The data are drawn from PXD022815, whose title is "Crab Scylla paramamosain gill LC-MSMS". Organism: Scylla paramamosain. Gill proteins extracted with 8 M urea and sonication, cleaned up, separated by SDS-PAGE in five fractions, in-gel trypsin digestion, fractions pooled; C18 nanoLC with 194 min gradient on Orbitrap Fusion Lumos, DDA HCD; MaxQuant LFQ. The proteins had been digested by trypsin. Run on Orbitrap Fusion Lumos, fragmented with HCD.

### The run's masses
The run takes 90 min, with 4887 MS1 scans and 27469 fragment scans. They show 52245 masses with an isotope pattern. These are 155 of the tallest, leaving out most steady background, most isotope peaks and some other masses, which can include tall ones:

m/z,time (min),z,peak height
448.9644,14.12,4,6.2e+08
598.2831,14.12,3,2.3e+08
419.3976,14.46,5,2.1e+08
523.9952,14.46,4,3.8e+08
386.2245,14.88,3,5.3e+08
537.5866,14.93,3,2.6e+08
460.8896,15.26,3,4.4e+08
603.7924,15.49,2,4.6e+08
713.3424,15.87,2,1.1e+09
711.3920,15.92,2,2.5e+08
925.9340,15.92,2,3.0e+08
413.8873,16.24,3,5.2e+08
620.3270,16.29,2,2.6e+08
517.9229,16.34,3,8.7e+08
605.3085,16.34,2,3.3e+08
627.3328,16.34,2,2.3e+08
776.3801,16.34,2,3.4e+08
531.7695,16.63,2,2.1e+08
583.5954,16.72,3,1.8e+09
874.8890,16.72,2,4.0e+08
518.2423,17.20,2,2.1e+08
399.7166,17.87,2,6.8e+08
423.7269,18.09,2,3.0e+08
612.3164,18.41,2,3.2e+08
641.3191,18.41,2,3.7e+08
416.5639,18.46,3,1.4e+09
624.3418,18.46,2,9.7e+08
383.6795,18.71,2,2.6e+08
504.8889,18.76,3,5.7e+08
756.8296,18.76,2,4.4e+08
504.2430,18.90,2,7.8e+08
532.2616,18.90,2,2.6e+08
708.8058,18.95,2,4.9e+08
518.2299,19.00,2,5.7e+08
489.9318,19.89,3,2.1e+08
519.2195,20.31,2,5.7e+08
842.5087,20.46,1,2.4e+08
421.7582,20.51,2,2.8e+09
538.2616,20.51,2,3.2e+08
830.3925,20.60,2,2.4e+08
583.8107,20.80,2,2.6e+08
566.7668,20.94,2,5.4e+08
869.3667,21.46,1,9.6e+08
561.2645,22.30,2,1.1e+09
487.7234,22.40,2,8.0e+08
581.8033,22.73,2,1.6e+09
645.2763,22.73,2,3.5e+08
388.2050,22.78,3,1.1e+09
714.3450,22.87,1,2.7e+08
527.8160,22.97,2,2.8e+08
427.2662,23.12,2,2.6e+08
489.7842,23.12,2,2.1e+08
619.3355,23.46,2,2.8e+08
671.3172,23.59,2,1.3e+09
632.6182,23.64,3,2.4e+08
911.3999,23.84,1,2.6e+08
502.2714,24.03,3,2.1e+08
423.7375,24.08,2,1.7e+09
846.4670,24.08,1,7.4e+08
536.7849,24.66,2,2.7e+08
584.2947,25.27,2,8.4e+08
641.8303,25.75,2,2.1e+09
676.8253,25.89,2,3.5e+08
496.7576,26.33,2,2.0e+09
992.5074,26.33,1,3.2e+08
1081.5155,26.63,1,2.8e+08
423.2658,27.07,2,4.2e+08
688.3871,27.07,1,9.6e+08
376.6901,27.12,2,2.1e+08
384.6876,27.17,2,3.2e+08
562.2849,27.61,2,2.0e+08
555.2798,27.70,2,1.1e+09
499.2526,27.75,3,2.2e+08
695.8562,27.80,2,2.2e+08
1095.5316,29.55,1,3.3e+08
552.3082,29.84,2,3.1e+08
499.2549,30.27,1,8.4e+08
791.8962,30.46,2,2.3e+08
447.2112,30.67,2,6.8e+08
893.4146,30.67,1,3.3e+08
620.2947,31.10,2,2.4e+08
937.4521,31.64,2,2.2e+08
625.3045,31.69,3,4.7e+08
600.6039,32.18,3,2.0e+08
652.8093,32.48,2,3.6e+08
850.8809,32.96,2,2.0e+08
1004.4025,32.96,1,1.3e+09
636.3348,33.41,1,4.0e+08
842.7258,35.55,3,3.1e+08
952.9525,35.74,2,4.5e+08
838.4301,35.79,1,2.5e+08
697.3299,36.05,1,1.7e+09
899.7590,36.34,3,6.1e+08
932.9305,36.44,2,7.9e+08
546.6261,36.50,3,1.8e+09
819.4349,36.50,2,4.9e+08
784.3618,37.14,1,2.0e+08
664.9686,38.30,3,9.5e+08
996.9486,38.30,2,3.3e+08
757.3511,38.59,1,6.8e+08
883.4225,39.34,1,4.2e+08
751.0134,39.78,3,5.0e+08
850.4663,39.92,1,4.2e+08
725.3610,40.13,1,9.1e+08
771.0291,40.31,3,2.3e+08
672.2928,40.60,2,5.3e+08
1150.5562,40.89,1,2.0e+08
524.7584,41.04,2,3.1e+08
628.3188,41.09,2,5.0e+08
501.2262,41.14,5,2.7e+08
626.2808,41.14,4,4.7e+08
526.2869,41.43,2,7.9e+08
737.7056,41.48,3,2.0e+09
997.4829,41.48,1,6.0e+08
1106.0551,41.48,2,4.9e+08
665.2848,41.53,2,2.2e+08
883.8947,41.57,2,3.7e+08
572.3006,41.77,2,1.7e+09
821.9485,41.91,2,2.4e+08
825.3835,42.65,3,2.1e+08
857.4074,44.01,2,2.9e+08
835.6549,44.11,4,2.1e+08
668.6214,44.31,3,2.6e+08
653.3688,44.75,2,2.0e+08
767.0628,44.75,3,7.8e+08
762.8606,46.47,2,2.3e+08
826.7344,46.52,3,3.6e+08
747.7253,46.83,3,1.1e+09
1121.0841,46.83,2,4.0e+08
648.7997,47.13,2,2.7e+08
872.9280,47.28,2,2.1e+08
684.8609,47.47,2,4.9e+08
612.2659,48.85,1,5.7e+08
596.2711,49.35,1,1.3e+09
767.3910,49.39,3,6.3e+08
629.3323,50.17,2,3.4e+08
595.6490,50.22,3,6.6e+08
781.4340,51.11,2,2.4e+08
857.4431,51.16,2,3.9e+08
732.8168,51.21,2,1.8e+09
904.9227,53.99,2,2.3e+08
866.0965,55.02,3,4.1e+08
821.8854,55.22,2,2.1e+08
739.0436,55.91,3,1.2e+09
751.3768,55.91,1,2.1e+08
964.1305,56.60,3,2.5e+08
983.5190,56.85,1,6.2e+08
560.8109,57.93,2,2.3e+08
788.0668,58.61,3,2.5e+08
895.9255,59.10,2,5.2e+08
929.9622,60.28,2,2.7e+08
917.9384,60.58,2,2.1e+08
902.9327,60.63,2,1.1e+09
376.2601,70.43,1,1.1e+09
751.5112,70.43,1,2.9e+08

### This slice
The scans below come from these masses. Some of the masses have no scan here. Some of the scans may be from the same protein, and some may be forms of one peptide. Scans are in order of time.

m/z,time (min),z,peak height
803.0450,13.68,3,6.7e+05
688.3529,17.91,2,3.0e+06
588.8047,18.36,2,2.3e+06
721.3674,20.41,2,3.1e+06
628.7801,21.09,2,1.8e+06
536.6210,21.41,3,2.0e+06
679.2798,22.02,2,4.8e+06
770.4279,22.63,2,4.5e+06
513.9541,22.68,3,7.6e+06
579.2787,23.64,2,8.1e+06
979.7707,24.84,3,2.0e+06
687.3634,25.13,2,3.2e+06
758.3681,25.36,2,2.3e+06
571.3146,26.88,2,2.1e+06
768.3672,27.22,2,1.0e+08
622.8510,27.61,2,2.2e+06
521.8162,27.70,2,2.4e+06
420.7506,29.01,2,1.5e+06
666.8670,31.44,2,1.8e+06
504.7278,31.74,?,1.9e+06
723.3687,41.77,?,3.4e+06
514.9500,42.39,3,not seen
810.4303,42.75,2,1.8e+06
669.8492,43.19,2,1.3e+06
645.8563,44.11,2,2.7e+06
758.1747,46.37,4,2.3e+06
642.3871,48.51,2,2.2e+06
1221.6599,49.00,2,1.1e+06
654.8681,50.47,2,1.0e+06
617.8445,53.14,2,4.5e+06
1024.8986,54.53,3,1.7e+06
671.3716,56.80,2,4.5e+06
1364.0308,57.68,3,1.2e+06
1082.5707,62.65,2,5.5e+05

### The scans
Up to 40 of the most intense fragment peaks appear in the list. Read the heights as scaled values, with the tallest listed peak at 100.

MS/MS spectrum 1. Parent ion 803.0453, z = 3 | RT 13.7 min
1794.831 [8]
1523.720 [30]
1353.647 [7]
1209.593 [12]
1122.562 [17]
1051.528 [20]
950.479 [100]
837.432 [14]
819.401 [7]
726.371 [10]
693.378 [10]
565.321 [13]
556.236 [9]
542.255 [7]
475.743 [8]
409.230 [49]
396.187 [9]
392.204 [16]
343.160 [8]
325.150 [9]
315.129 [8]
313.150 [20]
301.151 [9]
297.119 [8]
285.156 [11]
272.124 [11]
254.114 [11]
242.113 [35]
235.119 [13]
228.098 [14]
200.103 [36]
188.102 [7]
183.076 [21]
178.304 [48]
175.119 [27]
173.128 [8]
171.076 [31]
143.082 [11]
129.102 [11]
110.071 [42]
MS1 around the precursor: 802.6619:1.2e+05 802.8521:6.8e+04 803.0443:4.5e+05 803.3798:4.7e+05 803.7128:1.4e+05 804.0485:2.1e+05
Assignment: AQTP(ox)GAAP(ox)GTP(ox)GGSSATP(ox)GSQGVPHR, probability 75%; or none of these, probability 25%
Protein: Uncharacterized protein (O3P69_011184, A0AAW0STQ6), if the peptide is right
Annotated peaks: [(110.071, "H immonium"), (143.082, "internal-AA"), (171.076, "internal-P(ox)G"), (175.119, "y1"), (183.076, "b2-NH3"), (200.103, "b2"), (228.098, "internal-P(ox)GG"), (235.119, "internal-PH"), (242.113, "internal-P(ox)GA"), (254.114, "internal-TP(ox)G-H2O"), (272.124, "internal-TP(ox)G"), (285.156, "internal-QGV"), (301.151, "b3"), (313.150, "internal-P(ox)GAA"), (315.129, "internal-P(ox)GGS"), (325.150, "internal-QTP(ox)-H2O"), (343.160, "internal-QTP(ox)"), (392.204, "y3-NH3"), (396.187, "b4-H2O"), (409.230, "y3"), (475.743, "y9++"), (542.255, "b6"), (565.321, "y5"), (693.378, "y6"), (837.432, "y8"), (950.479, "y9"), (1051.528, "y10"), (1122.562, "y11"), (1209.593, "y12"), (1353.647, "y14"), (1523.720, "y16"), (1794.831, "y19")]

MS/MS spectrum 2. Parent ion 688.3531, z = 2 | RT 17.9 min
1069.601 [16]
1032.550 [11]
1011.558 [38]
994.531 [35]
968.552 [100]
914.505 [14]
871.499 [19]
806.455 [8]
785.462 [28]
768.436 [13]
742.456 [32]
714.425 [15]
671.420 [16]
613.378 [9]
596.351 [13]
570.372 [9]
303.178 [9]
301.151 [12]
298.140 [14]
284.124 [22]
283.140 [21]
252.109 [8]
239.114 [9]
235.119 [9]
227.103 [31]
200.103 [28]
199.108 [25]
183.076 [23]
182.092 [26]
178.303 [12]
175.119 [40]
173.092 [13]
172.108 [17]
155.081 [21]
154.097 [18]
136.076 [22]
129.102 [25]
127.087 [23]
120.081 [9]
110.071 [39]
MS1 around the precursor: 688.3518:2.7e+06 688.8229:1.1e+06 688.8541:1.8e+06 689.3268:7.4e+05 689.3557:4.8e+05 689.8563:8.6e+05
Assignment: unassigned

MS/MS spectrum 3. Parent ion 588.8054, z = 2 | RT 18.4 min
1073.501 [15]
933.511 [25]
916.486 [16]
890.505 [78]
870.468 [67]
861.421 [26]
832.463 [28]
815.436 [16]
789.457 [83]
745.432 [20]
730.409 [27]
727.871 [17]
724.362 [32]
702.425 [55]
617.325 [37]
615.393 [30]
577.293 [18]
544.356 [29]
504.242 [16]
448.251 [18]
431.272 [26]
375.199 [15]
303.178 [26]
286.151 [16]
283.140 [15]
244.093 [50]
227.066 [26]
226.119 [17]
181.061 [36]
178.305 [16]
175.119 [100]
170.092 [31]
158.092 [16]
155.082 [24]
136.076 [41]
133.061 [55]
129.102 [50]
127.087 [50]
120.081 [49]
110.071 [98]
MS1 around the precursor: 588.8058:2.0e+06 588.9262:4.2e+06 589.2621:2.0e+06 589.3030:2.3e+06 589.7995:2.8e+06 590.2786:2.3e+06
Assignment: (carb)-AKGM(ox)ILEAER, probability 55%; or AK(carb)GM(ox)ILEAER, probability 35%
Too few site-determining ions to place the modification firmly.
Protein: MICOS complex subunit MIC60 (O3P69_009460, A0AAW0SUN8)
Annotated peaks (first sequence): [(158.092, "y1-NH3"), (175.119, "y1"), (226.119, "b2-NH3"), (283.140, "b3-NH3"), (286.151, "y2-H2O"), (375.199, "y3"), (504.242, "y4"), (617.325, "y5"), (730.409, "y6"), (870.468, "y8-CH4SO")]

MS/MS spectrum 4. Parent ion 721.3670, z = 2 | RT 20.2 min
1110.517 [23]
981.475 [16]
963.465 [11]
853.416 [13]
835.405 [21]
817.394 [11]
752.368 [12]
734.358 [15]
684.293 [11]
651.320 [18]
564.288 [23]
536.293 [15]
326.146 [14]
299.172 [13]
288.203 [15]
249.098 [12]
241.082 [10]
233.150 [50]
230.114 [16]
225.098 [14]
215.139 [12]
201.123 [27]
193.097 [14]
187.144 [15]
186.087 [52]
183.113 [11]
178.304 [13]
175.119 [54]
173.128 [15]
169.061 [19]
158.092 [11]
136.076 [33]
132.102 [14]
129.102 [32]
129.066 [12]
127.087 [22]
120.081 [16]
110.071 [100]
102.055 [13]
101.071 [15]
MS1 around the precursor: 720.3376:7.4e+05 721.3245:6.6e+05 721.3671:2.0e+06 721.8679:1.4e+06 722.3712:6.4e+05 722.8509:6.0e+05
Assignment: GQIQHSTTQEVTL, probability 99%
Protein: Alpha-2-macroglobulin (a2m, S6DEP8)
Annotated peaks: [(101.071, "Q immonium"), (102.055, "E immonium"), (110.071, "H immonium"), (132.102, "y1"), (158.092, "a2"), (169.061, "b2-NH3"), (173.128, "internal-VT-CO"), (183.113, "internal-VT-H2O"), (186.087, "b2"), (201.123, "internal-VT"), (215.139, "y2-H2O"), (225.098, "internal-HS"), (230.114, "internal-TQ"), (233.150, "y2"), (299.172, "b3"), (326.146, "internal-HST"), (536.293, "a5"), (564.288, "b5"), (651.320, "b6"), (734.358, "b7-H2O"), (752.368, "b7"), (835.405, "b8-H2O"), (853.416, "b8"), (963.465, "b9-H2O"), (981.475, "b9"), (1110.517, "b10")]

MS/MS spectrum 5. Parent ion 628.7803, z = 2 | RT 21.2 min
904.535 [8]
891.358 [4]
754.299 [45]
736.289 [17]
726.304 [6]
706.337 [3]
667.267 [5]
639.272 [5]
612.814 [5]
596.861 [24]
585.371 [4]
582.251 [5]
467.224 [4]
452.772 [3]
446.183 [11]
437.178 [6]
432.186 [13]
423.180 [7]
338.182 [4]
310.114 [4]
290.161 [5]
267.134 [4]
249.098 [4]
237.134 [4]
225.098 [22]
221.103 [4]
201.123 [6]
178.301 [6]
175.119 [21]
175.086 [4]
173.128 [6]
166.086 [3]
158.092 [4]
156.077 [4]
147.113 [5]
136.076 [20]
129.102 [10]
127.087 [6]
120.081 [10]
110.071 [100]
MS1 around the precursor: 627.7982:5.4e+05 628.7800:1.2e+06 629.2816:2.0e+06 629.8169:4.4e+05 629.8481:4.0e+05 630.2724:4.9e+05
Assignment: HSLEDGDHVTF, probability 99%
Protein: Ubiquitin-activating enzyme E1 (O3P69_005129, A0AAW0UA17)
Annotated peaks: [(110.071, "H immonium"), (120.081, "F immonium"), (166.086, "y1"), (173.128, "internal-SL-CO"), (201.123, "internal-SL"), (225.098, "b2"), (237.134, "internal-HV"), (267.134, "y2"), (310.114, "internal-GDH"), (338.182, "b3"), (437.178, "b8-H2O++"), (446.183, "b8++"), (467.224, "b4"), (582.251, "b5"), (639.272, "b6"), (726.304, "a7"), (736.289, "b7-H2O"), (754.299, "b7"), (891.358, "b8")]

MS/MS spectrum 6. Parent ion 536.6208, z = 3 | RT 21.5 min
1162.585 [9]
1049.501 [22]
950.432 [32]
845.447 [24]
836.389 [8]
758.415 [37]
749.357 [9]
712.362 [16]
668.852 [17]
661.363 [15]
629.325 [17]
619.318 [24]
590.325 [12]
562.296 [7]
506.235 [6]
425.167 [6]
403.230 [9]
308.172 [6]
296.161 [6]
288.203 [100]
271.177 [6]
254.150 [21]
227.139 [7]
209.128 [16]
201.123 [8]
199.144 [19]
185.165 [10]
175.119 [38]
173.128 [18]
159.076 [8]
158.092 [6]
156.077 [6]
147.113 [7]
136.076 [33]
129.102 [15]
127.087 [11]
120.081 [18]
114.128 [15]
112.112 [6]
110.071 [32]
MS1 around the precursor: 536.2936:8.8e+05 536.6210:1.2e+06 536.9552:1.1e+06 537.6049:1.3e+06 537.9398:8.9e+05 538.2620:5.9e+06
Assignment: ASLVNSPARPPDDIR, probability 99%
Protein: PH domain-containing protein (O3P69_008858, A0AAW0TPD5)
Annotated peaks: [(158.092, "y1-NH3"), (159.076, "b2"), (175.119, "y1"), (254.150, "b3-H2O"), (271.177, "y2-NH3"), (288.203, "y2"), (403.230, "y3"), (425.167, "internal-PPDD"), (562.296, "y10++"), (619.318, "y11++"), (668.852, "y12++"), (712.362, "y6")]

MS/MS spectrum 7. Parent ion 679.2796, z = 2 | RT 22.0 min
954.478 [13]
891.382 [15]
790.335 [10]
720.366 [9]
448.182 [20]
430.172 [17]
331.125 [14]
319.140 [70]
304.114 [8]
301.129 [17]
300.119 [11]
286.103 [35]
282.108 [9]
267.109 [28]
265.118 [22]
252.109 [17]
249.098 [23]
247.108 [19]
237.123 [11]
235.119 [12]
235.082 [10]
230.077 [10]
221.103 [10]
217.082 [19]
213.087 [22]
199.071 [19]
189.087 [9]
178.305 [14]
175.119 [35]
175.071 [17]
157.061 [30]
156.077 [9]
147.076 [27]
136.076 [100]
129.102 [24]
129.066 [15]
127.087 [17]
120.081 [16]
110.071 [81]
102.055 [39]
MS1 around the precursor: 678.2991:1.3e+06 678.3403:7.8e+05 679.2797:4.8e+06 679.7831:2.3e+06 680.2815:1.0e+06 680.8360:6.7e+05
Assignment: SSEYTDNIEHY, probability 99%
Protein: Alpha-2-macroglobulin (a2m, S6DEP8)
Annotated peaks: [(102.055, "E immonium"), (110.071, "H immonium"), (136.076, "Y immonium"), (147.076, "a2"), (157.061, "b2-H2O"), (175.071, "b2"), (189.087, "internal-SE-CO"), (199.071, "internal-SE-H2O"), (217.082, "internal-SE"), (230.077, "internal-DN"), (237.123, "internal-YT-CO"), (247.108, "internal-YT-H2O"), (249.098, "internal-EH-H2O"), (265.118, "internal-YT"), (267.109, "internal-EH"), (286.103, "b3-H2O"), (301.129, "y2-H2O"), (304.114, "b3"), (319.140, "y2"), (331.125, "internal-TDN"), (430.172, "y3-H2O"), (448.182, "y3"), (790.335, "y6"), (891.382, "y7")]

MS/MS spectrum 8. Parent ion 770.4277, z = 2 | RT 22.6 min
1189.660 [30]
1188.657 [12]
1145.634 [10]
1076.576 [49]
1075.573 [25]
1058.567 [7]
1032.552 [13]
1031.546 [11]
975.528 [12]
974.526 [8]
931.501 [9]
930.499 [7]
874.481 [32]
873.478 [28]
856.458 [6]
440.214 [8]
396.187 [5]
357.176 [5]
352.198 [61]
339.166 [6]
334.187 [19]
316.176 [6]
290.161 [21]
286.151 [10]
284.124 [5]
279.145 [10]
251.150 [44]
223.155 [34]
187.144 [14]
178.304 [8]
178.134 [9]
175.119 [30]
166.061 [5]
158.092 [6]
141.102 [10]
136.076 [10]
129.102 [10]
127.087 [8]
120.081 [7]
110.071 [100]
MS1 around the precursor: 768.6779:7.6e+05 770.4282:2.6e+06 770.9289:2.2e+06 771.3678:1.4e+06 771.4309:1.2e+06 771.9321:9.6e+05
Assignment: TIHLTTPTGTTIQR, probability 90%
Protein: Alpha-2-macroglobulin (a2m, S6DEP8)
Annotated peaks: [(110.071, "H immonium"), (158.092, "y1-NH3"), (175.119, "y1"), (187.144, "a2"), (223.155, "internal-IH-CO"), (251.150, "internal-IH"), (286.151, "y2-NH3"), (334.187, "b3-H2O"), (352.198, "b3"), (357.176, "internal-TPTG"), (856.458, "y8-NH3"), (873.478, "y8"), (974.526, "y9"), (1075.573, "y10"), (1188.657, "y11")]

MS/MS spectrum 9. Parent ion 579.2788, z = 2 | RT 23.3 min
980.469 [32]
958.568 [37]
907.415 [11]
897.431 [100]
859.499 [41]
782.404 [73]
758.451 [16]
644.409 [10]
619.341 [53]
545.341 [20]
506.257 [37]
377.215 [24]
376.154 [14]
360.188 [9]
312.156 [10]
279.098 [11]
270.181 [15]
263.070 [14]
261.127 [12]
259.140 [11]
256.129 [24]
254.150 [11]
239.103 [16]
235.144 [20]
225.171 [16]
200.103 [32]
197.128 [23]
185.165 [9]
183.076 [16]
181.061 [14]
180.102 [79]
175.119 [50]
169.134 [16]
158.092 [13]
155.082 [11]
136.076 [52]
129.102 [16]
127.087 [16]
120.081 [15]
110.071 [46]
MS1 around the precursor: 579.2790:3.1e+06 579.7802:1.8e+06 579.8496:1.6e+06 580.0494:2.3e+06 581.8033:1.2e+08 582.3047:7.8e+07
Assignment: LM(ox)DYLETTR, probability 99%
Protein: Alpha-2-macroglobulin (a2m, S6DEP8)
Annotated peaks: [(136.076, "Y immonium"), (158.092, "y1-NH3"), (175.119, "y1"), (197.128, "b2-CH4SO"), (259.140, "y2-NH3"), (261.127, "b2"), (263.070, "internal-M(ox)D"), (279.098, "internal-DY"), (312.156, "b3-CH4SO"), (360.188, "y3-NH3"), (376.154, "b3"), (377.215, "y3"), (506.257, "y4"), (619.341, "y5"), (782.404, "y6"), (897.431, "y7"), (980.469, "y8-CH4SO")]

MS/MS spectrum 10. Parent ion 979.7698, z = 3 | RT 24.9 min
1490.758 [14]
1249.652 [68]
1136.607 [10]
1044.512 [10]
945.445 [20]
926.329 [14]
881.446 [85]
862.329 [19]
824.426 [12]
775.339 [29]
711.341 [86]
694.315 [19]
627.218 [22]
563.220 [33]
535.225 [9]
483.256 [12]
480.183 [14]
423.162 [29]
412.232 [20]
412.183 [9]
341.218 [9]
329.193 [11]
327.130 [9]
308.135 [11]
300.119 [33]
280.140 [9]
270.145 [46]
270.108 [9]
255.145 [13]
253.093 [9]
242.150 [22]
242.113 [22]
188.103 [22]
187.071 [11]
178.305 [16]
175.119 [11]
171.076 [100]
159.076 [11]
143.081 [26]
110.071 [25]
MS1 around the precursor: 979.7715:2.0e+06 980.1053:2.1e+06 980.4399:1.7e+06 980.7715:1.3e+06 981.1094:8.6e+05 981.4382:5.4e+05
Assignment: GETGLP(ox)GHDGM(ox)P(ox)GEP(ox)GAP(ox)GVVGLP(ox)GEM(ox)GPR, probability 40%; or none of these, probability 60%
Protein: Fibrillar collagen NC1 domain-containing protein (O3P69_004442, A0AAW0UDI9), if the peptide is right
Annotated peaks: [(110.071, "H immonium"), (159.076, "a2"), (175.119, "y1"), (187.071, "b2"), (255.145, "y2-NH3"), (270.108, "b3-H2O"), (327.130, "b4-H2O"), (329.193, "y3"), (412.232, "y4-CH4SO"), (711.341, "y7-CH4SO"), (775.339, "y7"), (824.426, "y8-CH4SO"), (881.446, "y9-CH4SO"), (945.445, "y9"), (1044.512, "y10"), (1136.607, "y12-CH4SO"), (1249.652, "y13-CH4SO"), (1490.758, "y16-CH4SO")]

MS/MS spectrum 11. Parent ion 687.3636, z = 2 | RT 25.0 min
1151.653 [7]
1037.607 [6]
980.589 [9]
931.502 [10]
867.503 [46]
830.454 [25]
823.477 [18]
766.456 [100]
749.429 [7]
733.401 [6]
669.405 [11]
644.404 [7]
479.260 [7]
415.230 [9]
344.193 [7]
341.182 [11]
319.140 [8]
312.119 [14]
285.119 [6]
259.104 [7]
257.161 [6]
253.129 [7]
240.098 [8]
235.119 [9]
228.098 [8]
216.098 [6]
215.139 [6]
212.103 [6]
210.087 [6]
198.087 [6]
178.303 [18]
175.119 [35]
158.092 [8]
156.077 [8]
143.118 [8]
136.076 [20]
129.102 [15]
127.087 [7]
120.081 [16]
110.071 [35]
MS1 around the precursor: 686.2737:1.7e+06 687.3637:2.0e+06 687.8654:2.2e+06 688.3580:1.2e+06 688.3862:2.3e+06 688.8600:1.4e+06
Assignment: ASGGGITPGM(ox)QLIR, probability 80%; or ASGGGITP(ox)GMQLIR, probability 5%
Too few site-determining ions to place the modification firmly.
Protein: FAD-binding FR-type domain-containing protein (O3P69_005147, A0AAW0UE41)
Annotated peaks (first sequence): [(158.092, "y1-NH3"), (175.119, "y1"), (198.087, "b3-H2O"), (216.098, "b3"), (669.405, "y6-CH4SO"), (733.401, "y6"), (766.456, "y7-CH4SO"), (830.454, "y7"), (867.503, "y8-CH4SO"), (931.502, "y8"), (980.589, "y9-CH4SO"), (1037.607, "y10-CH4SO"), (1151.653, "y12-CH4SO")]

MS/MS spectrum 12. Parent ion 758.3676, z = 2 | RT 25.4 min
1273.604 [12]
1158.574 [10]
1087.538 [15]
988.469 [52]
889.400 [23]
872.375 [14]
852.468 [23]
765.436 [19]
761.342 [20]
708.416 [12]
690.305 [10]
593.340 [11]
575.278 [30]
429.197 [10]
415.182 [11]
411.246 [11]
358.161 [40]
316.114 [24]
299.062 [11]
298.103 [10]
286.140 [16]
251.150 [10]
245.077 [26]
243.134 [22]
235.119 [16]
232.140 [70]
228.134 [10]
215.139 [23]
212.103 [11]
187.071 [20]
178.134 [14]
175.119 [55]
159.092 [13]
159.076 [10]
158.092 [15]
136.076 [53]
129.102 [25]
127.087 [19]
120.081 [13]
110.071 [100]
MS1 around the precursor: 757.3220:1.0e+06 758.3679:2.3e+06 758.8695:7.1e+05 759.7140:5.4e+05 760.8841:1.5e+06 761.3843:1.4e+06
Assignment: IEDAVVQADEVDGR, probability 99%
Protein: Dolichyl-diphosphooligosaccharide--protein glycosyltransferase subunit 2 (O3P69_001945, A0AAW0V0E2)
Annotated peaks: [(158.092, "y1-NH3"), (159.076, "internal-DA-CO"), (175.119, "y1"), (187.071, "internal-DA"), (215.139, "a2"), (228.134, "internal-VQ"), (232.140, "y2"), (243.134, "b2"), (245.077, "internal-ED"), (286.140, "internal-DAV"), (298.103, "internal-EDA-H2O"), (316.114, "internal-EDA"), (358.161, "b3"), (415.182, "internal-EDAV"), (429.197, "b4"), (575.278, "y5"), (690.305, "y6"), (761.342, "y7"), (872.375, "y8-NH3"), (889.400, "y8"), (988.469, "y9"), (1087.538, "y10"), (1158.574, "y11"), (1273.604, "y12")]

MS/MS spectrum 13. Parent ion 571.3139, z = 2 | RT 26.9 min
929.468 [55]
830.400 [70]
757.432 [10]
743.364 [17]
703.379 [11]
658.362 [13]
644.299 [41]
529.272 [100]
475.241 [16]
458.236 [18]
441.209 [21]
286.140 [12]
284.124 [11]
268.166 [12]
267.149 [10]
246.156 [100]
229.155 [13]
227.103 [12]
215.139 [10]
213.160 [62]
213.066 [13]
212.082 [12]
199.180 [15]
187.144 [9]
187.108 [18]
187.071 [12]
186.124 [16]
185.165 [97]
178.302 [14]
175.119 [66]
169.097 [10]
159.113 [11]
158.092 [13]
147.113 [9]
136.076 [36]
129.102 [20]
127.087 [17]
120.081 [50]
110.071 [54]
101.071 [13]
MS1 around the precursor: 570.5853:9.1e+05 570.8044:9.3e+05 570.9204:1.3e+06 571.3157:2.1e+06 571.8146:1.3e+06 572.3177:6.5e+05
Assignment: LVVSVDAPDAR, probability 99%
Protein: Dolichyl-diphosphooligosaccharide--protein glycosyltransferase subunit 2 (O3P69_001945, A0AAW0V0E2)
Annotated peaks: [(158.092, "y1-NH3"), (159.113, "internal-VS-CO"), (169.097, "internal-AP"), (175.119, "y1"), (185.165, "a2"), (187.071, "internal-DA"), (187.108, "internal-VS"), (213.160, "b2"), (246.156, "y2"), (284.124, "internal-DAP"), (286.140, "internal-VDA"), (441.209, "y4-NH3"), (458.236, "y4"), (529.272, "y5"), (644.299, "y6"), (743.364, "y7"), (830.400, "y8"), (929.468, "y9")]

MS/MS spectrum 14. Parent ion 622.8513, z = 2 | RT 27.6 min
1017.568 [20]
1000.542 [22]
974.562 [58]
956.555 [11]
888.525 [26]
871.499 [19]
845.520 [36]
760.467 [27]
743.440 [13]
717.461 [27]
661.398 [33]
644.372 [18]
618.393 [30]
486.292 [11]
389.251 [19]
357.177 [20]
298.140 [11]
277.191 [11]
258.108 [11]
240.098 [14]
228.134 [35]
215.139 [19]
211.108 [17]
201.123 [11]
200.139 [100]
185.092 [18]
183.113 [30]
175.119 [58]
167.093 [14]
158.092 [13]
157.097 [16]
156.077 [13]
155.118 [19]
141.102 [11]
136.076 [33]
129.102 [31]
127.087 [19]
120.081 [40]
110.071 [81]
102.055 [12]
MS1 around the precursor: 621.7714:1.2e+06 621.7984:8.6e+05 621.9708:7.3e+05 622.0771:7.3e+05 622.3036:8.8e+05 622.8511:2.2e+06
Assignment: NLEQVTK(carb)TLR, probability 85%; or none of these, probability 15%
Protein: T-complex protein 1 subunit theta (O3P69_003037, A0AAW0UIU6)
Annotated peaks: [(102.055, "E immonium"), (158.092, "y1-NH3"), (175.119, "y1"), (183.113, "internal-VT-H2O"), (200.139, "a2"), (201.123, "internal-VT"), (211.108, "b2-NH3"), (215.139, "internal-TL"), (228.134, "b2"), (240.098, "internal-EQ-H2O"), (258.108, "internal-EQ"), (357.177, "b3"), (389.251, "y3"), (644.372, "y5-NH3"), (661.398, "y5"), (743.440, "y6-NH3"), (760.467, "y6"), (871.499, "y7-NH3"), (888.525, "y7"), (1000.542, "y8-NH3"), (1017.568, "y8")]

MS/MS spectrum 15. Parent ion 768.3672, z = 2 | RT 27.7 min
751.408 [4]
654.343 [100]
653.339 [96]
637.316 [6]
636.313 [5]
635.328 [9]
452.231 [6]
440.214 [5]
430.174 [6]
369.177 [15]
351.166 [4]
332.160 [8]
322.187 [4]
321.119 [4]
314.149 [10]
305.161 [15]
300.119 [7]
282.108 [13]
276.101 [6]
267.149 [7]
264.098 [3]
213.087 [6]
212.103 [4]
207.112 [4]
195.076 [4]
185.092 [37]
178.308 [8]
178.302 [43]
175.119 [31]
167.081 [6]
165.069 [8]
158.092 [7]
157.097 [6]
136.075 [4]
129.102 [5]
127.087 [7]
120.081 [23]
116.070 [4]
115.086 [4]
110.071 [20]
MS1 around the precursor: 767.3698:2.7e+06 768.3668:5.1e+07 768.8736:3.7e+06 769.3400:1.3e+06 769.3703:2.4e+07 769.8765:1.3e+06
Assignment: none found

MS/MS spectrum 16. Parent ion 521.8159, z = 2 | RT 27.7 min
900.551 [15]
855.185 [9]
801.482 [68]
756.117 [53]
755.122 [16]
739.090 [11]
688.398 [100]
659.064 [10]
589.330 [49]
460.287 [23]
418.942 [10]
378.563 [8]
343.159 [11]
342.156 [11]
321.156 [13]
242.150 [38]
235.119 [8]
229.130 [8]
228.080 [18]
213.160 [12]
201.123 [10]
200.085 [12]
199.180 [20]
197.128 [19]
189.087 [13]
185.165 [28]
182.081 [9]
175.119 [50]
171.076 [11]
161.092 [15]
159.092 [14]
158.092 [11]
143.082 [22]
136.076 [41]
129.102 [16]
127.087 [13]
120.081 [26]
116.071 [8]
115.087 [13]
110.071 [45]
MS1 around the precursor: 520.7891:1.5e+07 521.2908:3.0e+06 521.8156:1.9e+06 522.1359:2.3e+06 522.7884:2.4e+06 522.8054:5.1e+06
Assignment: AAVIVETIAR, probability 99%
Protein: FAD-binding FR-type domain-containing protein (O3P69_005147, A0AAW0UE41)
Annotated peaks: [(115.087, "a2"), (143.082, "b2"), (158.092, "y1-NH3"), (175.119, "y1"), (185.165, "internal-VI-CO"), (213.160, "internal-VI"), (229.130, "y2-NH3"), (242.150, "b3"), (460.287, "y4"), (589.330, "y5"), (688.398, "y6"), (801.482, "y7"), (900.551, "y8")]

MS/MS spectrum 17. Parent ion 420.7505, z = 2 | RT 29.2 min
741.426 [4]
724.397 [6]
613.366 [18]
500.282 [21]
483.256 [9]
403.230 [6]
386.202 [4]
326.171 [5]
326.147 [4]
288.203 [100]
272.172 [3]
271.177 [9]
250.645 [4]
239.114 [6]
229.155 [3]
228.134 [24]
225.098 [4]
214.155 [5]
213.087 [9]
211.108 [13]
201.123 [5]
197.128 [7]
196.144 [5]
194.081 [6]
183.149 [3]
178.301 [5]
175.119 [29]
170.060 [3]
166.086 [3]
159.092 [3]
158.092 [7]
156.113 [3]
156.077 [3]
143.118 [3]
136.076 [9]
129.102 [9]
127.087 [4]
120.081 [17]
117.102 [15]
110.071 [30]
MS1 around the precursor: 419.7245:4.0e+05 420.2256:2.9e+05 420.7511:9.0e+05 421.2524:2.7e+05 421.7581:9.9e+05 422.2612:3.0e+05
Assignment: VQLPDLR, probability 99%
Protein: PH domain-containing protein (O3P69_008858, A0AAW0TPD5)
Annotated peaks: [(158.092, "y1-NH3"), (175.119, "y1"), (211.108, "b2-NH3"), (213.087, "internal-PD"), (228.134, "b2"), (250.645, "y4++"), (271.177, "y2-NH3"), (288.203, "y2"), (326.171, "internal-LPD"), (386.202, "y3-NH3"), (403.230, "y3"), (483.256, "y4-NH3"), (500.282, "y4"), (613.366, "y5"), (724.397, "y6-NH3"), (741.426, "y6")]

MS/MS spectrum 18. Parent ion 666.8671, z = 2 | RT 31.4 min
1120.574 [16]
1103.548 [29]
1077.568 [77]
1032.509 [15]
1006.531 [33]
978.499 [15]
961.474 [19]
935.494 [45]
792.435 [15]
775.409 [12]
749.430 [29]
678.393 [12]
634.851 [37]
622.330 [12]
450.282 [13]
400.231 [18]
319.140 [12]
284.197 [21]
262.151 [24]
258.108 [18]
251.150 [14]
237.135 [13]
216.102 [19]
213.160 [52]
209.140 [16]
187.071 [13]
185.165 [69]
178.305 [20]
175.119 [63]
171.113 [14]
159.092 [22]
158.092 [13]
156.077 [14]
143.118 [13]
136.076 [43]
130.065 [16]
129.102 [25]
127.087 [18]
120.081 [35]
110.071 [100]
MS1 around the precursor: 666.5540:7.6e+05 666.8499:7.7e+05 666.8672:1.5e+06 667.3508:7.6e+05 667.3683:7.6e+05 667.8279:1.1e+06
Assignment: IVAAGEAVEK(carb)FR, probability 35%; or none of these, probability 65%
Protein: MICOS complex subunit MIC60 (O3P69_009460, A0AAW0SUN8), if the peptide is right
Annotated peaks: [(120.081, "F immonium"), (158.092, "y1-NH3"), (175.119, "y1"), (185.165, "a2"), (213.160, "b2"), (258.108, "internal-AGE"), (284.197, "b3"), (622.330, "y4"), (775.409, "y6-NH3"), (792.435, "y6"), (961.474, "y8-NH3"), (978.499, "y8"), (1032.509, "y9-NH3"), (1103.548, "y10-NH3"), (1120.574, "y10")]

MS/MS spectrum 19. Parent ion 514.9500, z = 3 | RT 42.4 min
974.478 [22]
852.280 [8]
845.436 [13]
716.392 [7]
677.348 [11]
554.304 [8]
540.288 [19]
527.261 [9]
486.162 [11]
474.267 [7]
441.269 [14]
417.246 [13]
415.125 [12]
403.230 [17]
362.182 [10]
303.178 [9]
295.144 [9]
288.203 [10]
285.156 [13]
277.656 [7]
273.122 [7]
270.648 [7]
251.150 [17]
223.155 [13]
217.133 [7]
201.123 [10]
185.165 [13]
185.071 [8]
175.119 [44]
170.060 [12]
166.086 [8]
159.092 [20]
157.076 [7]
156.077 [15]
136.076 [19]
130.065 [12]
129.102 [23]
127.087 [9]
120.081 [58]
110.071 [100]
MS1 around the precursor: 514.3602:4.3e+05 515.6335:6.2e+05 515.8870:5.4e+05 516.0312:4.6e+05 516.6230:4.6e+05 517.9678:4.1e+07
Assignment: VIDIKEELEGELR, probability 99%
Protein: MICOS complex subunit MIC60 (O3P69_009460, A0AAW0SUN8)
Annotated peaks: [(175.119, "y1"), (185.165, "a2"), (288.203, "y2"), (417.246, "y3"), (441.269, "b4"), (474.267, "y4"), (716.392, "y6"), (845.436, "y7"), (974.478, "y8")]

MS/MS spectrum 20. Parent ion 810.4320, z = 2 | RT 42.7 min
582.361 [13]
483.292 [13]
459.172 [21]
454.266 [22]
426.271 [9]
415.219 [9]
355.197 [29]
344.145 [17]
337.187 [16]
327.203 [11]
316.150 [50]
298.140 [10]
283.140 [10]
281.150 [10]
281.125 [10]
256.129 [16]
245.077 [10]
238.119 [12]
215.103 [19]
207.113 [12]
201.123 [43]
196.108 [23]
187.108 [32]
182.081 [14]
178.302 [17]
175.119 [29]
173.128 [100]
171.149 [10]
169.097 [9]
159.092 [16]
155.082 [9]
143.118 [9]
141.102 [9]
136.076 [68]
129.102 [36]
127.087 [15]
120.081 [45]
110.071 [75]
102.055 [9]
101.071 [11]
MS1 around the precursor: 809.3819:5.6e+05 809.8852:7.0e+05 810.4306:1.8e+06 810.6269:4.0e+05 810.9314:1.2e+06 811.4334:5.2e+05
Assignment: TVDVEDVKPGTVVVY, probability 55%; or none of these, probability 45%
Protein: Alpha-2-macroglobulin (a2m, S6DEP8), if the peptide is right
Annotated peaks: [(102.055, "E immonium"), (136.076, "Y immonium"), (173.128, "a2"), (182.081, "y1"), (201.123, "b2"), (238.119, "internal-PGT-H2O"), (256.129, "internal-PGT"), (281.150, "y2"), (298.140, "b3-H2O"), (316.150, "b3"), (344.145, "internal-DVE"), (355.197, "internal-PGTV"), (415.219, "b4"), (454.266, "internal-PGTVV"), (459.172, "internal-DVED")]

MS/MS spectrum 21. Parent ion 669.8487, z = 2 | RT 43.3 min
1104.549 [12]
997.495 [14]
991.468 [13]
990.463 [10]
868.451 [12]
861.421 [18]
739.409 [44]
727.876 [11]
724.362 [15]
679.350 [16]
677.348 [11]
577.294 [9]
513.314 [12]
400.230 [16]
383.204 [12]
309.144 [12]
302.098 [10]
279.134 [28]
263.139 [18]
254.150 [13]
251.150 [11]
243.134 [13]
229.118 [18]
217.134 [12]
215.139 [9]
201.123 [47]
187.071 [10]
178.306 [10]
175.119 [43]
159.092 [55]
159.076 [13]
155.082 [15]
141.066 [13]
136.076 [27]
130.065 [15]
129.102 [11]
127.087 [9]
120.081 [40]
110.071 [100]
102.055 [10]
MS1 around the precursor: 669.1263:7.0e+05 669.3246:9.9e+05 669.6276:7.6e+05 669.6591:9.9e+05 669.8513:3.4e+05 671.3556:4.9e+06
Assignment: DILEEPELPGAR, probability 99%
Protein: Alpha-2-macroglobulin (a2m, S6DEP8)
Annotated peaks: [(102.055, "E immonium"), (175.119, "y1"), (201.123, "a2"), (229.118, "b2"), (383.204, "y4-NH3"), (400.230, "y4"), (513.314, "y5"), (739.409, "y7"), (868.451, "y8"), (997.495, "y9")]

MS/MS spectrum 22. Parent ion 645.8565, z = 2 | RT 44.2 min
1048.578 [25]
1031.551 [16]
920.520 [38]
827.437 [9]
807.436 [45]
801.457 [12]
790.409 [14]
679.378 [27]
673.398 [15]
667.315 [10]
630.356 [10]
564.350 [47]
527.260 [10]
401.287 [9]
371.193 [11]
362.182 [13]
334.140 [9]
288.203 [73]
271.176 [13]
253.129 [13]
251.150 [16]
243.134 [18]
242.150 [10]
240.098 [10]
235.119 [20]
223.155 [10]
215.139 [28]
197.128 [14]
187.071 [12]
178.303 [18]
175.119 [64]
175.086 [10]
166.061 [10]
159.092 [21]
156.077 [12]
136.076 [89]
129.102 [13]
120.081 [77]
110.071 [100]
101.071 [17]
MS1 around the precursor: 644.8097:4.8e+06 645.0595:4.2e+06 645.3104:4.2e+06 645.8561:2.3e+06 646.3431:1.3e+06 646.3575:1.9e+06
Assignment: LEQLQDYLIR, probability 99%
Protein: C-type lectin domain-containing protein (O3P69_015932, A0AAW0T8Y2)
Annotated peaks: [(101.071, "Q immonium"), (136.076, "Y immonium"), (175.119, "y1"), (215.139, "a2"), (242.150, "internal-QL"), (243.134, "b2"), (271.176, "y2-NH3"), (288.203, "y2"), (371.193, "b3"), (401.287, "y3"), (564.350, "y4"), (679.378, "y5"), (790.409, "y6-NH3"), (807.436, "y6"), (920.520, "y7"), (1031.551, "y8-NH3"), (1048.578, "y8")]

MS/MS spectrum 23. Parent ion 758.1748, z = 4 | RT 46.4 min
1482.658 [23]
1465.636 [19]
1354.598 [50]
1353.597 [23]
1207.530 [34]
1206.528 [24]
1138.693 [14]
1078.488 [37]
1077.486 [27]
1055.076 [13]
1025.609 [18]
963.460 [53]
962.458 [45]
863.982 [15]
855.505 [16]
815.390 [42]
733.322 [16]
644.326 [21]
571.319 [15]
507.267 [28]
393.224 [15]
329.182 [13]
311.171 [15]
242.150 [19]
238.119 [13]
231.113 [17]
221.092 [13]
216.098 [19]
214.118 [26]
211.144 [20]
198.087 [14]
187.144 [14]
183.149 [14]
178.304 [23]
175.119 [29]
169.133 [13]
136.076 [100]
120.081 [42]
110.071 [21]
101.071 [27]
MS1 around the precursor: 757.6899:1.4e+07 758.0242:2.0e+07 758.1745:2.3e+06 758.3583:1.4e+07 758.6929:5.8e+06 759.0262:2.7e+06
Assignment: VNVGVEPLLPVEGPPQHEIAVGVKPEVAR, probability 90%
Protein: Uncharacterized protein (O3P69_001534, A0AAW0UY49)
Annotated peaks: [(101.071, "Q immonium"), (110.071, "H immonium"), (175.119, "y1"), (214.118, "b2"), (571.319, "y5"), (855.505, "y8"), (863.982, "y16++"), (1025.609, "y10"), (1055.076, "y20++"), (1138.693, "y11")]

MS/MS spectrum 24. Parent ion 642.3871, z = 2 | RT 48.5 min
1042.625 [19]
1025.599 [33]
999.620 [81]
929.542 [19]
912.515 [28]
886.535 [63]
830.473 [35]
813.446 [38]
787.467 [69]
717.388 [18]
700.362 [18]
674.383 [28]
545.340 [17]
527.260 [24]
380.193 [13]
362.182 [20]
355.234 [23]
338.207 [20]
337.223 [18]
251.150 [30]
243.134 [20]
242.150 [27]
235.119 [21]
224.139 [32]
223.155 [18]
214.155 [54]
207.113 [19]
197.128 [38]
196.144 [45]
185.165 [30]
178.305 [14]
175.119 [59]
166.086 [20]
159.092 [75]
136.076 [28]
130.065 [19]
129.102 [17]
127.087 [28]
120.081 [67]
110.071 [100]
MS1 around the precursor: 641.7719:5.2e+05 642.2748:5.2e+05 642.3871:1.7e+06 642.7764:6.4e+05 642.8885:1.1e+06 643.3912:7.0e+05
Assignment: QLLVIEK(carb)LER, probability 25%; or none of these, probability 75%
Protein: Uncharacterized protein (O3P69_001534, A0AAW0UY49), if the peptide is right
Annotated peaks: [(175.119, "y1"), (214.155, "a2"), (224.139, "b2-H2O"), (242.150, "b2"), (337.223, "b3-H2O"), (338.207, "b3-NH3"), (355.234, "b3"), (700.362, "y5-NH3"), (717.388, "y5"), (813.446, "y6-NH3"), (830.473, "y6"), (912.515, "y7-NH3"), (929.542, "y7"), (1025.599, "y8-NH3"), (1042.625, "y8")]

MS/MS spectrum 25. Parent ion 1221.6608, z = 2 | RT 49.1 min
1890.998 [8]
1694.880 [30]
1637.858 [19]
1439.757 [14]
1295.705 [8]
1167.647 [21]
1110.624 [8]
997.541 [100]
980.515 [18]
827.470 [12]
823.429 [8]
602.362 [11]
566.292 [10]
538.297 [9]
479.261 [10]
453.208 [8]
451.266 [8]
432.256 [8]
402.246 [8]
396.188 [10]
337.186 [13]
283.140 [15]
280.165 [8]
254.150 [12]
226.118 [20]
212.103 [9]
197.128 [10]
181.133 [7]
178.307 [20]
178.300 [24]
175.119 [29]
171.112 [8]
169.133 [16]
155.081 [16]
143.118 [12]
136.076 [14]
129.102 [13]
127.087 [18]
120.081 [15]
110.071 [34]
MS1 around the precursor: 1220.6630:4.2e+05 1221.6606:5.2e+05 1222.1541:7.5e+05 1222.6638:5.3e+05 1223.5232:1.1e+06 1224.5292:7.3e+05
Assignment: GLVGPAGPVGPTGSQGLP(ox)GPQGLSGLR, probability 75%; or none of these, probability 25%
Protein: Fibrillar collagen NC1 domain-containing protein (O3P69_004442, A0AAW0UDI9), if the peptide is right
Annotated peaks: [(127.087, "internal-GP-CO"), (143.118, "a2"), (155.081, "internal-GP"), (169.133, "internal-PV-CO"), (171.112, "b2"), (175.119, "y1"), (197.128, "internal-PV"), (226.118, "internal-PQ"), (254.150, "internal-VGP"), (283.140, "internal-GPQ"), (396.188, "internal-P(ox)GPQ"), (432.256, "y4"), (453.208, "internal-P(ox)GPQG"), (479.261, "internal-PAGPVG"), (566.292, "internal-P(ox)GPQGL"), (602.362, "y6"), (827.470, "y8"), (980.515, "y10-NH3"), (997.541, "y10"), (1110.624, "y11"), (1167.647, "y12"), (1295.705, "y13"), (1439.757, "y15"), (1637.858, "y17"), (1694.880, "y18"), (1890.998, "y20")]

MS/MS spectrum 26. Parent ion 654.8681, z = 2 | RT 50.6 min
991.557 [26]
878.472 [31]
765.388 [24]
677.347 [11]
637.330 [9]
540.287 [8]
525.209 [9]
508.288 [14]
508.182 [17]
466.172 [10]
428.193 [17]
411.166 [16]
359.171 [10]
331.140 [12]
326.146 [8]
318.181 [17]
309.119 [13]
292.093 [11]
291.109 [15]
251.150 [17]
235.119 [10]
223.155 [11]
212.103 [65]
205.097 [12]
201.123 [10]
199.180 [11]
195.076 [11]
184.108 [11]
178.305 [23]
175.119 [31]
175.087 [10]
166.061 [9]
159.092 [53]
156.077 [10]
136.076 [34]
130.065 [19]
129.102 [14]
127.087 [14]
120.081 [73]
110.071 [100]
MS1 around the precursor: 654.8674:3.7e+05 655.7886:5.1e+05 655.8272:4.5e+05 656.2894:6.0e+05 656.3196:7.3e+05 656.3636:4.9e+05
Assignment: FGILIQEGIRY, probability 99%
Protein: Uncharacterized protein (O3P69_001534, A0AAW0UY49)
Annotated peaks: [(120.081, "F immonium"), (136.076, "Y immonium"), (205.097, "b2"), (318.181, "b3"), (508.288, "y4"), (637.330, "y5"), (765.388, "y6"), (878.472, "y7"), (991.557, "y8")]

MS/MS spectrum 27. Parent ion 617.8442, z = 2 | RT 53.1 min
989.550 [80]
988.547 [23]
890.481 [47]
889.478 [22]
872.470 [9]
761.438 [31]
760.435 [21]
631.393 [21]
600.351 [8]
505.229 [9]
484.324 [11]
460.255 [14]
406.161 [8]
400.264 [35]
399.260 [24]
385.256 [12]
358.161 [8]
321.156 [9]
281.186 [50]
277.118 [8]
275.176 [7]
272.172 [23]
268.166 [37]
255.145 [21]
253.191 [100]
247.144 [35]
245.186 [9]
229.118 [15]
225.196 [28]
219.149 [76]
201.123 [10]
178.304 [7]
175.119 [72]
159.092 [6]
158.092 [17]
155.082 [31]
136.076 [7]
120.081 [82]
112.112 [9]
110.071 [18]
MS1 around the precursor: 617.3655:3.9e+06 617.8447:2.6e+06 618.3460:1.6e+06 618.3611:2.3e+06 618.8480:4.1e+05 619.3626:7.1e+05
Assignment: FVVEEFVLPR, probability 99%
Protein: Alpha-2-macroglobulin (a2m, S6DEP8)
Annotated peaks: [(120.081, "F immonium"), (158.092, "y1-NH3"), (175.119, "y1"), (201.123, "internal-VE-CO"), (219.149, "a2"), (229.118, "internal-VE"), (247.144, "b2"), (255.145, "y2-NH3"), (272.172, "y2"), (277.118, "internal-EF"), (358.161, "internal-VEE"), (385.256, "y3"), (406.161, "internal-EEF"), (484.324, "y4"), (505.229, "internal-VEEF"), (631.393, "y5"), (760.435, "y6"), (889.478, "y7"), (988.547, "y8")]

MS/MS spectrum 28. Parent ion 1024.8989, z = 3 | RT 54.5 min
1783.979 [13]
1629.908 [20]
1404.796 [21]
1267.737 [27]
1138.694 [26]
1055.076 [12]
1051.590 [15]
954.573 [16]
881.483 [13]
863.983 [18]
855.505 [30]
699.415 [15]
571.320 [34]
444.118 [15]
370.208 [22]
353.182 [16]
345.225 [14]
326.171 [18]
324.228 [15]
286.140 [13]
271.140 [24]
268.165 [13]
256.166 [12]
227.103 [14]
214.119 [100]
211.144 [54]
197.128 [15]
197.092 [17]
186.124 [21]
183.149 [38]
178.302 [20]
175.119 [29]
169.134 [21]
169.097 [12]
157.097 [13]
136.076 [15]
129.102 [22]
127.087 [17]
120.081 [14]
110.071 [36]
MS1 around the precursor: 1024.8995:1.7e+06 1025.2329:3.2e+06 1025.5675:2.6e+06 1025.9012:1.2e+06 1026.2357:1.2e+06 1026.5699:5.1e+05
Assignment: no peptide assigned

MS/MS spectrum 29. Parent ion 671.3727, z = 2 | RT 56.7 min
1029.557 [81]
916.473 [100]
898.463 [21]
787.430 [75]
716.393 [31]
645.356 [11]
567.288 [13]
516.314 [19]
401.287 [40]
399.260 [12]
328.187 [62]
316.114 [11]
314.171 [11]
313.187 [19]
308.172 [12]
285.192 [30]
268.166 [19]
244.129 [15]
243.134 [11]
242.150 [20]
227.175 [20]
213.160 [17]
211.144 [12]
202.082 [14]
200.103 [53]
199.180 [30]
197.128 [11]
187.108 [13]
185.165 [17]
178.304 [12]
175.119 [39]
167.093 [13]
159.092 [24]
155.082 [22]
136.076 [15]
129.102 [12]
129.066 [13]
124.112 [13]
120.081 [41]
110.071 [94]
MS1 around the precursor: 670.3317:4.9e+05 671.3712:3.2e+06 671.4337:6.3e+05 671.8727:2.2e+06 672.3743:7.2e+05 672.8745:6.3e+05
Assignment: AGALLEAAEDLIR, probability 99%
Protein: T-complex protein 1 subunit theta (O3P69_003037, A0AAW0UIU6)
Annotated peaks: [(129.066, "b2"), (175.119, "y1"), (199.180, "internal-LL-CO"), (200.103, "b3"), (227.175, "internal-LL"), (242.150, "internal-GAL"), (243.134, "internal-LE"), (285.192, "a4"), (313.187, "b4"), (314.171, "internal-LEA"), (316.114, "internal-AED"), (401.287, "y3"), (516.314, "y4"), (645.356, "y5"), (716.393, "y6"), (787.430, "y7"), (898.463, "y8-H2O"), (916.473, "y8"), (1029.557, "y9")]

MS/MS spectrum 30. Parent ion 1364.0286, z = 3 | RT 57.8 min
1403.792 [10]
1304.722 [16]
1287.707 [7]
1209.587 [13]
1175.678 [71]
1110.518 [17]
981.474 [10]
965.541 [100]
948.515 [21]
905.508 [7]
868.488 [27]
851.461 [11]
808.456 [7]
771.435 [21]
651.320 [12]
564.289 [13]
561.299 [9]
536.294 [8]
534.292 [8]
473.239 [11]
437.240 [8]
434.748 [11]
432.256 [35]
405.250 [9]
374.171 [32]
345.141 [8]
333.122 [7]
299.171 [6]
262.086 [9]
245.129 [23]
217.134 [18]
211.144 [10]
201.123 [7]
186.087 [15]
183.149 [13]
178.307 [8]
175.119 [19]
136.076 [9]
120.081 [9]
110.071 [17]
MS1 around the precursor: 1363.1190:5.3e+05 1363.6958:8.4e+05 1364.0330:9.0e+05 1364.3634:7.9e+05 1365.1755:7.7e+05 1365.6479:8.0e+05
Assignment: GQIQHSTTQEVTLTAGDLPFEVANM(ox)VEPLPPPIEGTVR as its M+2 isotope, probability 80%; or GQIQHSTTQEVTLTAGDLP(ox)FEVANMVEPLPPPIEGTVR as its M+2 isotope, probability 5%
Too few site-determining ions to place the modification firmly.
Protein: Alpha-2-macroglobulin (a2m, S6DEP8)
Annotated peaks (first sequence): [(110.071, "H immonium"), (120.081, "F immonium"), (175.119, "y1"), (183.149, "internal-LP-CO"), (186.087, "b2"), (201.123, "internal-VT"), (211.144, "internal-LP"), (217.134, "internal-PF-CO"), (245.129, "internal-PF"), (262.086, "internal-NM(ox)"), (299.171, "b3"), (333.122, "internal-ANM(ox)"), (345.141, "internal-TAGD"), (374.171, "internal-PFE"), (405.250, "internal-PLPP"), (432.256, "y4"), (434.748, "y8++"), (437.240, "internal-EPLP"), (473.239, "internal-DLPF"), (534.292, "internal-PPPIE"), (536.294, "a5"), (561.299, "y5"), (564.289, "b5"), (651.320, "b6"), (771.435, "y7"), (851.461, "y8-NH3"), (868.488, "y8"), (948.515, "y9-NH3"), (965.541, "y9"), (981.474, "b9"), (1110.518, "b10"), (1175.678, "y11"), (1209.587, "b11"), (1304.722, "y12"), (1403.792, "y13")]

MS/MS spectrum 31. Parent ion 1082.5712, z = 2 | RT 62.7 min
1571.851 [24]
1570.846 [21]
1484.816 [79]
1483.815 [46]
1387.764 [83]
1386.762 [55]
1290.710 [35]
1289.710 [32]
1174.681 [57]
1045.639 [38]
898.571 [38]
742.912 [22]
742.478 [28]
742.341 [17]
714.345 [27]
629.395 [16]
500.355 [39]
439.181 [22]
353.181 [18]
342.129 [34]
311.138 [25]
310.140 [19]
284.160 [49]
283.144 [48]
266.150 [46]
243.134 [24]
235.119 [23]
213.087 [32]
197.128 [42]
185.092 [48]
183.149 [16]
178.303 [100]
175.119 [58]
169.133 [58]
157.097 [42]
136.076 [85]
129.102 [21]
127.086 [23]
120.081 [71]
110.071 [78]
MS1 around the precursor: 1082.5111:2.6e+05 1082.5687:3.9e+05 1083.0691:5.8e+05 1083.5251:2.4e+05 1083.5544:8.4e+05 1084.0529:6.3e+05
Assignment: YFSPVSPPDEFGVIELVLR, probability 98%
Protein: FAD-binding FR-type domain-containing protein (O3P69_005147, A0AAW0UE41)
Annotated peaks: [(120.081, "F immonium"), (129.102, "internal-GV-CO"), (136.076, "Y immonium"), (157.097, "internal-GV"), (169.133, "internal-PV-CO"), (175.119, "y1"), (185.092, "internal-SP"), (197.128, "internal-PV"), (213.087, "internal-PD"), (243.134, "internal-IE"), (266.150, "internal-SPV-H2O"), (283.144, "a2"), (284.160, "internal-SPV"), (310.140, "internal-PPD"), (311.138, "b2"), (342.129, "internal-PDE"), (439.181, "internal-PPDE"), (500.355, "y4"), (629.395, "y5"), (742.478, "y6"), (898.571, "y8"), (1045.639, "y9"), (1174.681, "y10"), (1289.710, "y11"), (1290.710, "y11 M+1"), (1386.762, "y12"), (1387.764, "y12 M+1"), (1483.815, "y13"), (1484.816, "y13 M+1"), (1570.846, "y14"), (1571.851, "y14 M+1")]

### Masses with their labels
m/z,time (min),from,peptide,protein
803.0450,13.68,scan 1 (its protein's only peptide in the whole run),AQTP(ox)GAAP(ox)GTP(ox)GGSSATP(ox)GSQGVPHR (uncertain),"Uncharacterized protein (A0AAW0STQ6), if the peptide is right (rests on one peptide)"
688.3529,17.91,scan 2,no label,-
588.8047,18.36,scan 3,(carb)-AKGM(ox)ILEAER (site uncertain),MICOS complex subunit MIC60 (A0AAW0SUN8)
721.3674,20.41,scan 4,GQIQHSTTQEVTL,a2m
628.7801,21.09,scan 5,HSLEDGDHVTF,Ubiquitin-activating enzyme E1 (A0AAW0UA17)
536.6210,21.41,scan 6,ASLVNSPARPPDDIR,PH domain-containing protein (A0AAW0TPD5)
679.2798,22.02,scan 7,SSEYTDNIEHY,a2m
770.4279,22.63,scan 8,TIHLTTPTGTTIQR,a2m
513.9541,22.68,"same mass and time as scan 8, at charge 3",TIHLTTPTGTTIQR,a2m
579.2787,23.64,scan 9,LM(ox)DYLETTR,a2m
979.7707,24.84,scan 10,GETGLP(ox)GHDGM(ox)P(ox)GEP(ox)GAP(ox)GVVGLP(ox)GEM(ox)GPR (only a guess),"Fibrillar collagen NC1 domain-containing protein (A0AAW0UDI9), if the peptide is right"
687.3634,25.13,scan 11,ASGGGITPGM(ox)QLIR (site uncertain),FAD-binding FR-type domain-containing protein (A0AAW0UE41)
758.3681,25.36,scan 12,IEDAVVQADEVDGR,Dolichyl-diphosphooligosaccharide--protein glycosyltransferase subunit 2 (A0AAW0V0E2)
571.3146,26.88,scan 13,LVVSVDAPDAR,Dolichyl-diphosphooligosaccharide--protein glycosyltransferase subunit 2 (A0AAW0V0E2)
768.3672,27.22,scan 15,no label,-
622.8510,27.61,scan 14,NLEQVTK(carb)TLR,T-complex protein 1 subunit theta (A0AAW0UIU6)
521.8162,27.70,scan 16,AAVIVETIAR,FAD-binding FR-type domain-containing protein (A0AAW0UE41)
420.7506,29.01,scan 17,VQLPDLR,PH domain-containing protein (A0AAW0TPD5)
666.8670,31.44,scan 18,IVAAGEAVEK(carb)FR (only a guess),"MICOS complex subunit MIC60 (A0AAW0SUN8), if the peptide is right"
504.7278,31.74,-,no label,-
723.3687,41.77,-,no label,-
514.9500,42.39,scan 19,VIDIKEELEGELR,MICOS complex subunit MIC60 (A0AAW0SUN8)
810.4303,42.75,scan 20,TVDVEDVKPGTVVVY (uncertain),"a2m, if the peptide is right"
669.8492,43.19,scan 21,DILEEPELPGAR,a2m
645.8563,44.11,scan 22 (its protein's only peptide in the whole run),LEQLQDYLIR,C-type lectin domain-containing protein (A0AAW0T8Y2) (rests on one peptide)
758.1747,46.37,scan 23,VNVGVEPLLPVEGPPQHEIAVGVKPEVAR,Uncharacterized protein (A0AAW0UY49)
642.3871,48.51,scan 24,QLLVIEK(carb)LER (only a guess),"Uncharacterized protein (A0AAW0UY49), if the peptide is right"
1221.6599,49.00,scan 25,GLVGPAGPVGPTGSQGLP(ox)GPQGLSGLR (uncertain),"Fibrillar collagen NC1 domain-containing protein (A0AAW0UDI9), if the peptide is right"
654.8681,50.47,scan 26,FGILIQEGIRY,Uncharacterized protein (A0AAW0UY49)
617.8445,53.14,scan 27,FVVEEFVLPR,a2m
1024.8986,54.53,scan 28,no label,-
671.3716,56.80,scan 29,AGALLEAAEDLIR,T-complex protein 1 subunit theta (A0AAW0UIU6)
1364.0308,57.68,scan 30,GQIQHSTTQEVTLTAGDLPFEVANM(ox)VEPLPPPIEGTVR as its M+2 isotope (site uncertain),a2m
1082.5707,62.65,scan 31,YFSPVSPPDEFGVIELVLR,FAD-binding FR-type domain-containing protein (A0AAW0UE41)

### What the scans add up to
- Scans 3 and 19: 2 peptides of MICOS complex subunit MIC60 (O3P69_009460, A0AAW0SUN8). These scans cover residues 330-339 and 450-462 of its 736 residues. Scan 18 may belong here too.
- Scans 4, 7, 8, 9, 21, 27 and 30: 7 peptides of Alpha-2-macroglobulin (a2m, S6DEP8). These scans cover residues 208-231, 420-430, 481-518, 869-880 and 1035-1043 of its 1495 residues. Scan 20 may belong here too.
- Scans 6 and 17: 2 peptides of PH domain-containing protein (O3P69_008858, A0AAW0TPD5). These scans cover residues 96-102 and 239-253 of its 704 residues.
- Scans 11, 16 and 31: 3 peptides of FAD-binding FR-type domain-containing protein (O3P69_005147, A0AAW0UE41). These scans cover residues 86-95, 560-578 and 621-634 of its 769 residues.
- Scans 12 and 13: 2 peptides of Dolichyl-diphosphooligosaccharide--protein glycosyltransferase subunit 2 (O3P69_001945, A0AAW0V0E2). These scans cover residues 179-192 and 346-356 of its 652 residues.
- Scans 14 and 29: 2 peptides of T-complex protein 1 subunit theta (O3P69_003037, A0AAW0UIU6). These scans cover residues 108-120 and 156-165 of its 546 residues.
- Scans 23 and 26: 2 peptides of Uncharacterized protein (O3P69_001534, A0AAW0UY49). These scans cover residues 180-208 and 268-278 of its 430 residues. Scan 24 may belong here too.